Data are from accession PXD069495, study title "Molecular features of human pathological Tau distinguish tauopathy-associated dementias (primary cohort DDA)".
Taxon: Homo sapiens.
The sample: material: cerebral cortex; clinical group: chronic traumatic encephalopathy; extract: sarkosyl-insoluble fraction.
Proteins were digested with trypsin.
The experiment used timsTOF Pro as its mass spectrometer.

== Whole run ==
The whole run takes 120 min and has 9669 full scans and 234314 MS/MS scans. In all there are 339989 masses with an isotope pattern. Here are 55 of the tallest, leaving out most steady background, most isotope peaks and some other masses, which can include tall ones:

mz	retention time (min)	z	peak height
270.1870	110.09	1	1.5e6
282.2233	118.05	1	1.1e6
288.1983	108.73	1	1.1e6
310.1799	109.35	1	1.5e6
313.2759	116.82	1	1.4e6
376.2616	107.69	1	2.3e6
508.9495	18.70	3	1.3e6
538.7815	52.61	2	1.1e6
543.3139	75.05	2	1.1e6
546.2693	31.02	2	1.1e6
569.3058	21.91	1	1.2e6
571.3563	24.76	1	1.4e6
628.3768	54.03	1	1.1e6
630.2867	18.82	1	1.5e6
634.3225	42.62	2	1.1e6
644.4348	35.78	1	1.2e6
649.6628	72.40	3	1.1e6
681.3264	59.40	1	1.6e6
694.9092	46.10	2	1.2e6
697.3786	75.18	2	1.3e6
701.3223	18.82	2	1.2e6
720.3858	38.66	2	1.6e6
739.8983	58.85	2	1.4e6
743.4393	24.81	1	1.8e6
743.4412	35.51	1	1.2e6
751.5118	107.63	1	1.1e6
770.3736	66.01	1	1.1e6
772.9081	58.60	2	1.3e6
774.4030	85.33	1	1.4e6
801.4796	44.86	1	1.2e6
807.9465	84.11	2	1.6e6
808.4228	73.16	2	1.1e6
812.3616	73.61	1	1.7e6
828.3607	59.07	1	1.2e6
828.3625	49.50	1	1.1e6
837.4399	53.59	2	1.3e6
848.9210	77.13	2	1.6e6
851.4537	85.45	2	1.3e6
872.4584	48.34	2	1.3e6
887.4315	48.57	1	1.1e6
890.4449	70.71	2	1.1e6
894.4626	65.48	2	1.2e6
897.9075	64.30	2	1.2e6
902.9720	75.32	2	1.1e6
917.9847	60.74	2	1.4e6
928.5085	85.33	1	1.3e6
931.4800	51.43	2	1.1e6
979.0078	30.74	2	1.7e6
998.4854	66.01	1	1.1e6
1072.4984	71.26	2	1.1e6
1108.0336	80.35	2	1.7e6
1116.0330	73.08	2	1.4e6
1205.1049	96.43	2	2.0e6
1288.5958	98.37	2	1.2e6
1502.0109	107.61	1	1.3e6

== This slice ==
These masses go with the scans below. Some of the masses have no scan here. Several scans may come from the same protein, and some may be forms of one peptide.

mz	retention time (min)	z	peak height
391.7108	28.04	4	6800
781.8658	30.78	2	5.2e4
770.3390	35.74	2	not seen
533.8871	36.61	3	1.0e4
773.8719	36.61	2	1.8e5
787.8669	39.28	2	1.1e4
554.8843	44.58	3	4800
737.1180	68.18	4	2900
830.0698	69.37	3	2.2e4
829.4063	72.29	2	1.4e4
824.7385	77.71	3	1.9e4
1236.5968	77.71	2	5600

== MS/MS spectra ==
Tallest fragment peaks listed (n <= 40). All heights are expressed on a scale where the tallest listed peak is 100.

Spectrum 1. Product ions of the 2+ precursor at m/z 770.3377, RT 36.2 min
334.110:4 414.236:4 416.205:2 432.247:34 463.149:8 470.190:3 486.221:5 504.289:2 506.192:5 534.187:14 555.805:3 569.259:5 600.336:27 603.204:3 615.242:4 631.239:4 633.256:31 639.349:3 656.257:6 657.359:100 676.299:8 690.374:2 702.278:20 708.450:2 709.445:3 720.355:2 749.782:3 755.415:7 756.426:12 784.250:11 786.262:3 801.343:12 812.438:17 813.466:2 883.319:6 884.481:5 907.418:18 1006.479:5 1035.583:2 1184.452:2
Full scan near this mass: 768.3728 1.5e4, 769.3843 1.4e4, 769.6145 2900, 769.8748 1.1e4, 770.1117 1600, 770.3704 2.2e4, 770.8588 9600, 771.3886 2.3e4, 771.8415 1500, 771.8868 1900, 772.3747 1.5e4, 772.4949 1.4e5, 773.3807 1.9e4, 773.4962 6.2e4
Annotated peaks: 432.247 is y4; 600.336 is y6 +PA; 657.359 is y7 +G; 756.426 is y8 +V; 907.418 is y9 +C(triox); 334.110 is b3 +M(ox)AD; 463.149 is b4 +E; 534.187 is b5 +A; 633.256 is b6 +V; 784.250 is b7 +C(triox); 883.319 is b8 +V; 414.236 is y4-H2O; 639.349 is y7-H2O; 470.190 is b5-CH4SO; 569.259 is b6-CH4SO; 615.242 is b6-H2O; 506.192 is a5
Assignment: M(ox)ADEAVC(triox)VGPAPTSK
Confidence: strong

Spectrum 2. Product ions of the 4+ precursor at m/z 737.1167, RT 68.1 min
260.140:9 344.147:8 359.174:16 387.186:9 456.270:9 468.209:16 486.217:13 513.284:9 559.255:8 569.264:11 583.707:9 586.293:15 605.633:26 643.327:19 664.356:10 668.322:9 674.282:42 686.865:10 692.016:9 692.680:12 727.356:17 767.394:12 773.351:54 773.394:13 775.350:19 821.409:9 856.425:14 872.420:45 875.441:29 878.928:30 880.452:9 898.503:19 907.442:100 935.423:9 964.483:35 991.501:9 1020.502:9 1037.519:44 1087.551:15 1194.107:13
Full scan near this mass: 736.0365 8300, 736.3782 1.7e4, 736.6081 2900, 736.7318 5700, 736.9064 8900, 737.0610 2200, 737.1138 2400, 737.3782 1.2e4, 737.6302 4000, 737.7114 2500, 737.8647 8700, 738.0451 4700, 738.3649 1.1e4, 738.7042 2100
Annotated peaks: 878.928 is y16²⁺; 586.293 is y16³⁺; 907.442 is y17²⁺ +G; 1037.519 is y19²⁺ +FI; 692.016 is y19³⁺; 1194.107 is y22²⁺ +DVV; 359.174 is b3 +C(pam)LA; 559.255 is b5 +AE; 674.282 is b6 +D; 773.351 is b7 +V; 872.420 is b8 +V; 875.441 is y17-CH4SO²⁺; 260.140 is a2; 344.147 is int EDV
Assignment: C(pam)LAAEDVVFIGPDTHAIQAM(ox)GDKIESK
Confidence: strong

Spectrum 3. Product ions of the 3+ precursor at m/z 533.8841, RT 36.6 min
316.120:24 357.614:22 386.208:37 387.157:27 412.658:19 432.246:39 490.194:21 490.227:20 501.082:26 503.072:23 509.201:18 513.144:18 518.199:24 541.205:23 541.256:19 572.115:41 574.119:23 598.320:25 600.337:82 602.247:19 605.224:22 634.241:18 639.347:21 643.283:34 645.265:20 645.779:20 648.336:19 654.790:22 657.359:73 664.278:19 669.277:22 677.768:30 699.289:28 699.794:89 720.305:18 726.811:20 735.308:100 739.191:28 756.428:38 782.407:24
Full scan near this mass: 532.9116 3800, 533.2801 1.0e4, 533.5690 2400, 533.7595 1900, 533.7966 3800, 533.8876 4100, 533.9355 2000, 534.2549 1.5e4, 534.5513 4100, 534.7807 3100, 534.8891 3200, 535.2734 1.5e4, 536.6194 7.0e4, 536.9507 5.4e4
Annotated peaks: 432.246 is y4; 600.337 is y6 +PA; 657.359 is y7 +G; 756.428 is y8 +V; 699.289 is y13²⁺; 639.347 is y7-H2O
Assignment: MADEAVC(pam)VGPAPTSK with an iron(III) ion in place of three protons (+52.911 Da) (unlocalised)
Confidence: weak

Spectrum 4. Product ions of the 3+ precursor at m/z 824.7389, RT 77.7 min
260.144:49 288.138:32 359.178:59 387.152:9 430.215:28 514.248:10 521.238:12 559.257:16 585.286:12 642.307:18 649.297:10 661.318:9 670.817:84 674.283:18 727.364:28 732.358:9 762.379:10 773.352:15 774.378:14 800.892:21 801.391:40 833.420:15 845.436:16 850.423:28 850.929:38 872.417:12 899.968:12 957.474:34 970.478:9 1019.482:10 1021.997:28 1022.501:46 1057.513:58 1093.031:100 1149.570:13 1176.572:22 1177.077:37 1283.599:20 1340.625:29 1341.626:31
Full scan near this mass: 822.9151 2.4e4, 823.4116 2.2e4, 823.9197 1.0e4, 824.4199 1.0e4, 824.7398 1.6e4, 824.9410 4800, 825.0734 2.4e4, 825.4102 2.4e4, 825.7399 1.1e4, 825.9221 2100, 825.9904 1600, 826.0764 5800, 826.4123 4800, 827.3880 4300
Compared with scan 2, the neutral mass is about 473.24 Da lighter. Recurring here: scan 2's b3, b5, b6, b7 and b8. Moved by the same mass, divided by the ion's charge: scan 2's y16²⁺ to 642.307 (y12²⁺ here), y17²⁺ to 670.817 (y13²⁺ here), y19²⁺ to 800.892 (y15²⁺ here), y22²⁺ to 957.474 (y18²⁺ here).
Annotated peaks: 521.238 is y5; 649.297 is y6 +Q; 762.379 is y7 +I; 833.420 is y8 +A; 970.478 is y9 +H; 1283.599 is y12 +PDT; 642.307 is y12²⁺; 1340.625 is y13 +G; 670.817 is y13²⁺; 727.364 is y14²⁺ +I; 800.892 is y15²⁺ +F; 850.423 is y16²⁺ +V; 899.968 is y17²⁺ +V; 957.474 is y18²⁺ +D; 1021.997 is y19²⁺ +E; 1057.513 is y20²⁺ +A; 1093.031 is y21²⁺ +A; 1149.570 is y22²⁺ +L; 288.138 is b2 +C(pam)L; 359.178 is b3 +A; 430.215 is b4 +A; 559.257 is b5 +E; 674.283 is b6 +D; 773.352 is b7 +V; 872.417 is b8 +V; 1019.482 is b9 +F; 260.144 is a2; 387.152 is int AAED; 801.391 is y15²⁺ 13C; 850.929 is y16²⁺ 13C; 1022.501 is y19²⁺ 13C; 1341.626 is y13 13C
Assignment: C(pam)LAAEDVVFIGPDTHAIQAMGDK
Confidence: very strong

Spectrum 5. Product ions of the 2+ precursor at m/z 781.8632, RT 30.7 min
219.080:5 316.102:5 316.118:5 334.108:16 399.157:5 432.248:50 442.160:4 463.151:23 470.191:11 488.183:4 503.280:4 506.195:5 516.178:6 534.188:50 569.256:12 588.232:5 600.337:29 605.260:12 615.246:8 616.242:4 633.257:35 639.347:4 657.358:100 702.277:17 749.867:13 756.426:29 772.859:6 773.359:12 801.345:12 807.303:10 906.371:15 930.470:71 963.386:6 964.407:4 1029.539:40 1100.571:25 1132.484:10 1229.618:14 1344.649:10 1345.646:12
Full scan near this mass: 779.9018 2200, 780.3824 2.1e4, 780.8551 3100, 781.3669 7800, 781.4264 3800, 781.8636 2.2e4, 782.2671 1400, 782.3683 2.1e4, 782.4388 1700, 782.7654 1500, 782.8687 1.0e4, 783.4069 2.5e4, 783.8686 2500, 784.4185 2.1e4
Compared with scan 1, this peptide measures about 23.05 Da heavier. Recurring here: scan 1's b3, b4, b5, b6, y4, y6, y7 and y8. Moved by the same mass: that scan's b7 to 807.303, b8 to 906.371, y9 to 930.470.
Annotated peaks: 432.248 is y4; 503.280 is y5 +A; 600.337 is y6 +P; 657.358 is y7 +G; 756.426 is y8 +V; 930.470 is y9 +C(pam); 1029.539 is y10 +V; 1100.571 is y11 +A; 1229.618 is y12 +E; 1344.649 is y13 +D; 219.080 is b2 +M(ox)A; 334.108 is b3 +D; 463.151 is b4 +E; 534.188 is b5 +A; 633.257 is b6 +V; 807.303 is b7 +C(pam); 906.371 is b8 +V; 963.386 is b9 +G; 639.347 is y7-H2O; 316.102 is b3-H2O; 470.191 is b5-CH4SO; 516.178 is b5-H2O; 569.256 is b6-CH4SO; 615.246 is b6-H2O; 506.195 is a5; 605.260 is a6; 749.867 is parent-CH4SO²⁺; 772.859 is parent-H2O²⁺; 773.359 is parent-NH3²⁺; 1345.646 is y13 13C
Assignment: M(ox)ADEAVC(pam)VGPAPTSK
Confidence: very strong

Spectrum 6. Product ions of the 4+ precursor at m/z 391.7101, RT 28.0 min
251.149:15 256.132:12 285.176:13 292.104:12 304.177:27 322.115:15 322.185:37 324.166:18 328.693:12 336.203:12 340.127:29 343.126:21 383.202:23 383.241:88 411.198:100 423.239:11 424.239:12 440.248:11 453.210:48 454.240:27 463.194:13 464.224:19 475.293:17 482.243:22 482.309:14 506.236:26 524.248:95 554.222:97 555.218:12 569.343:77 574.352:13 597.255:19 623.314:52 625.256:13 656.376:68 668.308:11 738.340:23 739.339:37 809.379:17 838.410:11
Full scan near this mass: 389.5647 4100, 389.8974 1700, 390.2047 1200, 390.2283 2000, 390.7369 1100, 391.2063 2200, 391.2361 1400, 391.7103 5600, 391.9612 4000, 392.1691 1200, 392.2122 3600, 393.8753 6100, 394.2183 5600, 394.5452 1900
Annotated peaks: 383.241 is y3 +HVK; 482.309 is y4 +V; 569.343 is y5 +S; 285.176 is y5²⁺; 656.376 is y6 +S; 328.693 is y6²⁺; 623.314 is b6; 322.115 is int HSD-H2O; 324.166 is int SVH; 336.203 is int VHV; 340.127 is int HSD; 411.198 is int SSVH; 423.239 is int SVHV; 453.210 is int IHSD
Assignment: VAIHSDVDASSVHVK
Confidence: strong

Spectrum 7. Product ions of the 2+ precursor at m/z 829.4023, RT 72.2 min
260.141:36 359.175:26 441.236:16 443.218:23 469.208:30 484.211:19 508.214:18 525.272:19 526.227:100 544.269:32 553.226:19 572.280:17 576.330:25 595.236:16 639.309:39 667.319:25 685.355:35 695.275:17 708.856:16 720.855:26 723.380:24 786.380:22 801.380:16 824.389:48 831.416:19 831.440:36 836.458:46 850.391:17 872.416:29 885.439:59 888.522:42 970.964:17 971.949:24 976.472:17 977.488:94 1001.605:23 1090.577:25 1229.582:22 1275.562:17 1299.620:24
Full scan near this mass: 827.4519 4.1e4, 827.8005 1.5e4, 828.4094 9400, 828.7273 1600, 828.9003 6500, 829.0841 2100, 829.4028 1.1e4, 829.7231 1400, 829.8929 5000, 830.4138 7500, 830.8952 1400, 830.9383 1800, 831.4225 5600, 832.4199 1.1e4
Relative to scan 4, the neutral mass is about 814.40 Da lighter. Recurring here: that scan's b3 and b8. Shifted by that mass: that scan's y13 to 526.227 (y5 here).
Annotated peaks: 469.208 is y4; 526.227 is y5 +G; 639.309 is y6 +I; 786.380 is y7 +F; 885.439 is y8 +V; 1299.620 is y12; 359.175 is b3 +C(pam)LA; 872.416 is b8; 508.214 is y5-H2O; 260.141 is a2
Assignment: C(pam)LAAEDVVFIGPDTH
Confidence: strong

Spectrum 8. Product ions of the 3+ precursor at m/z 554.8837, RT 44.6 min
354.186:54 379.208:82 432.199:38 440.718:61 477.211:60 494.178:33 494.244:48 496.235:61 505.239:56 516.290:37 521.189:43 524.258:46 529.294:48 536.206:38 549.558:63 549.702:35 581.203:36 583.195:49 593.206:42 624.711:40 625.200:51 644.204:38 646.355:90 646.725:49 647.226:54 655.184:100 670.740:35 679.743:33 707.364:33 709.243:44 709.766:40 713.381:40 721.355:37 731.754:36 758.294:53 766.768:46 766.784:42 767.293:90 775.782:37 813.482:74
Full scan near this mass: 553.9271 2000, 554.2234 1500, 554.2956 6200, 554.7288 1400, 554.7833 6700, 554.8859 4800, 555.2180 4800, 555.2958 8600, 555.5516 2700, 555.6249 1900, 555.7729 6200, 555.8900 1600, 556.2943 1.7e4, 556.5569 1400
Annotated peaks: 379.208 is y3 +GFR; 494.244 is y4 +D; 440.718 is y7²⁺ +ETR; 505.239 is y8²⁺ +E; 646.725 is y10²⁺ +D(fe)D; 477.211 is y4-NH3; 432.199 is y7-NH3²⁺; 496.235 is y8-H2O²⁺; 766.768 is y12-NH3²⁺; 647.226 is y10²⁺ 13C
Assignment: IAWDDEETRDGFR with an iron(III) ion in place of three protons (+52.911 Da) (unlocalised)
Confidence: weak

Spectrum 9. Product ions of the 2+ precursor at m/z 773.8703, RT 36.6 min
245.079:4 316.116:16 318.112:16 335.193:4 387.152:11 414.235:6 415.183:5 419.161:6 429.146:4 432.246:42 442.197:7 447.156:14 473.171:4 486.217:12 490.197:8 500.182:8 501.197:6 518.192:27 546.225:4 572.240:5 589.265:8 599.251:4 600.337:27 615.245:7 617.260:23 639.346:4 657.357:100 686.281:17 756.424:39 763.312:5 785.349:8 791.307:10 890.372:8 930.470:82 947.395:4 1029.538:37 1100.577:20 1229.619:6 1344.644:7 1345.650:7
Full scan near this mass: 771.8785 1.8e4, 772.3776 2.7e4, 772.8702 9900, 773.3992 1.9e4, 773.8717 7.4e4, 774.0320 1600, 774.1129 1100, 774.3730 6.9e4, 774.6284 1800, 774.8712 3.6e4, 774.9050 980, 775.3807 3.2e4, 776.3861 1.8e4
Compared with scan 5, the neutral mass is about 15.99 Da lighter. The peaks in common include that scan's y6, y7, y8, y9, y10, y11, y12 and y13. Moved by the same mass: scan 5's b4 to 447.156, b5 to 518.192, b6 to 617.260, b7 to 791.307, b8 to 890.372.
Annotated peaks: 335.193 is y3 +TSK; 432.246 is y4 +P; 600.337 is y6 +PA; 657.357 is y7 +G; 756.424 is y8 +V; 930.470 is y9 +C(pam); 1029.538 is y10 +V; 1100.577 is y11 +A; 1229.619 is y12 +E; 1344.644 is y13 +D; 318.112 is b3 +MAD; 447.156 is b4 +E; 518.192 is b5 +A; 617.260 is b6 +V; 791.307 is b7 +C(pam); 890.372 is b8 +V; 947.395 is b9 +G; 414.235 is y4-H2O; 639.346 is y7-H2O; 429.146 is b4-H2O; 500.182 is b5-H2O; 599.251 is b6-H2O; 419.161 is a4; 490.197 is a5; 589.265 is a6; 763.312 is a7; 245.079 is int DE; 316.116 is int ADE; 387.152 is int ADEA; 415.183 is int DEAV; 1345.650 is y13 13C
Assignment: MADEAVC(pam)VGPAPTSK
Confidence: very strong

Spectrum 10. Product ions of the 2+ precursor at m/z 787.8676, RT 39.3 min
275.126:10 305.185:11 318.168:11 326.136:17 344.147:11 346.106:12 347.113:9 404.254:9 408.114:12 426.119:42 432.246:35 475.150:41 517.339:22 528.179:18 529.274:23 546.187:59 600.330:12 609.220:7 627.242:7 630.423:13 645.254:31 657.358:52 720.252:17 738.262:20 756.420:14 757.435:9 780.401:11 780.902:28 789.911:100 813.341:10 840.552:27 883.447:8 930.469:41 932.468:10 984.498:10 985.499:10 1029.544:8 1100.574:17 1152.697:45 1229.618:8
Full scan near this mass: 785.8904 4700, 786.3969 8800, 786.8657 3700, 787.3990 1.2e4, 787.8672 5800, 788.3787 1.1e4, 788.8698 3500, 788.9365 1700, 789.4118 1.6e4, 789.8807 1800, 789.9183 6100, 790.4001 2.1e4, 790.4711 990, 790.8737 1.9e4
Compared with scan 9, this peptide measures about 27.99 Da heavier. Recurring here: scan 9's y4, y6, y7, y8, y9, y10, y11 and y12. Moved by the same mass: scan 9's b3 to 346.106, b4 to 475.150, b5 to 546.187, b6 to 645.254.
Annotated peaks: 432.246 is y4; 600.330 is y6 +PA; 657.358 is y7 +G; 756.420 is y8 +V; 930.469 is y9 +C(pam); 1029.544 is y10 +V; 1100.574 is y11 +A; 1229.618 is y12 +E; 346.106 is b3 +(fo)-MAD; 475.150 is b4 +E; 546.187 is b5 +A; 645.254 is b6 +V; 318.168 is y3-NH3; 528.179 is b5-H2O; 627.242 is b6-H2O
Assignment: (fo)-MADEAVC(pam)VGPAPTSK
Confidence: strong

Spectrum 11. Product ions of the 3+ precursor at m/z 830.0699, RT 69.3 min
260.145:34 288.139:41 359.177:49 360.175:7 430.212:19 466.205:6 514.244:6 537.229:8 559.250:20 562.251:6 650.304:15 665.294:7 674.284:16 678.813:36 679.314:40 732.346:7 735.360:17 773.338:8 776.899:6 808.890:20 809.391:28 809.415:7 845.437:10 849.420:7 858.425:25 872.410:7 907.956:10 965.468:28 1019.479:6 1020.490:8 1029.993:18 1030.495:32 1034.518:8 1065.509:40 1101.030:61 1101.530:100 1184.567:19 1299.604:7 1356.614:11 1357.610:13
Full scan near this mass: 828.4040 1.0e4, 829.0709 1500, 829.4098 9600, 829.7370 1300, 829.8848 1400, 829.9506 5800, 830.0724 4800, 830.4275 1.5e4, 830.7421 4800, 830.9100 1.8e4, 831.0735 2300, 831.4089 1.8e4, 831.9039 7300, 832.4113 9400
Compared with scan 4, this peptide measures about 15.99 Da heavier. Shared peaks include scan 4's b2, b3, b4, b5, b6, b7, b8 and b9. Shifted by that mass, divided by the ion's charge: that scan's y5 to 537.229, y6 to 665.294, y8 to 849.420, y12 to 1299.604, y12²⁺ to 650.304.
Annotated peaks: 466.205 is y4; 537.229 is y5 +A; 665.294 is y6 +Q; 849.420 is y8 +AI; 1299.604 is y12; 650.304 is y12²⁺; 1356.614 is y13 +G; 678.813 is y13²⁺; 735.360 is y14²⁺ +I; 808.890 is y15²⁺ +F; 858.425 is y16²⁺ +V; 907.956 is y17²⁺ +V; 965.468 is y18²⁺ +D; 1029.993 is y19²⁺ +E; 1065.509 is y20²⁺ +A; 1101.030 is y21²⁺ +A; 288.139 is b2 +C(pam)L; 359.177 is b3 +A; 430.212 is b4 +A; 559.250 is b5 +E; 674.284 is b6 +D; 773.338 is b7 +V; 872.410 is b8 +V; 1019.479 is b9 +F; 260.145 is a2; 679.314 is y13²⁺ 13C; 809.391 is y15²⁺ 13C; 1020.490 is b9 13C; 1030.495 is y19²⁺ 13C; 1101.530 is y21²⁺ 13C; 1357.610 is y13 13C
Assignment: C(pam)LAAEDVVFIGPDTHAIQAM(ox)GDK
Confidence: very strong

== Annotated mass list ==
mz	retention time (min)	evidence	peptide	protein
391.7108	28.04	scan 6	VAIHSDVDASSVHVK	PCCA
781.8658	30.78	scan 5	M(ox)ADEAVC(pam)VGPAPTSK	PCCA
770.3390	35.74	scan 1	M(ox)ADEAVC(triox)VGPAPTSK	PCCA
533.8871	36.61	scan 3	MADEAVC(pam)VGPAPTSK and an iron(III) ion in place of three protons (+52.911 Da), position not fixed by the fragments (only a guess)	PCCA, if the peptide is right
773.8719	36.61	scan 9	MADEAVC(pam)VGPAPTSK	PCCA
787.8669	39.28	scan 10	(fo)-MADEAVC(pam)VGPAPTSK	PCCA
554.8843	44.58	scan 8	IAWDDEETRDGFR, carrying an iron(III) ion in place of three protons (+52.911 Da) at an undetermined site (only a guess)	PCCA, if the peptide is right
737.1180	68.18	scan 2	C(pam)LAAEDVVFIGPDTHAIQAM(ox)GDKIESK	PCCA
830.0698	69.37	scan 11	C(pam)LAAEDVVFIGPDTHAIQAM(ox)GDK	PCCA
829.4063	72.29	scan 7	C(pam)LAAEDVVFIGPDTH	PCCA
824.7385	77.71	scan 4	C(pam)LAAEDVVFIGPDTHAIQAMGDK	PCCA
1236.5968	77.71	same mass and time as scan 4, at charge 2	C(pam)LAAEDVVFIGPDTHAIQAMGDK	PCCA

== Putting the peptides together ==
- Scans 1, 2, 4, 5, 6, 7, 9, 10 and 11: 5 peptides of Propionyl-CoA carboxylase alpha chain, mitochondrial (PCCA, P05165). These scans cover residues 90-119 and 155-181 of its 728 residues. Scans 3 and 8 may belong here too.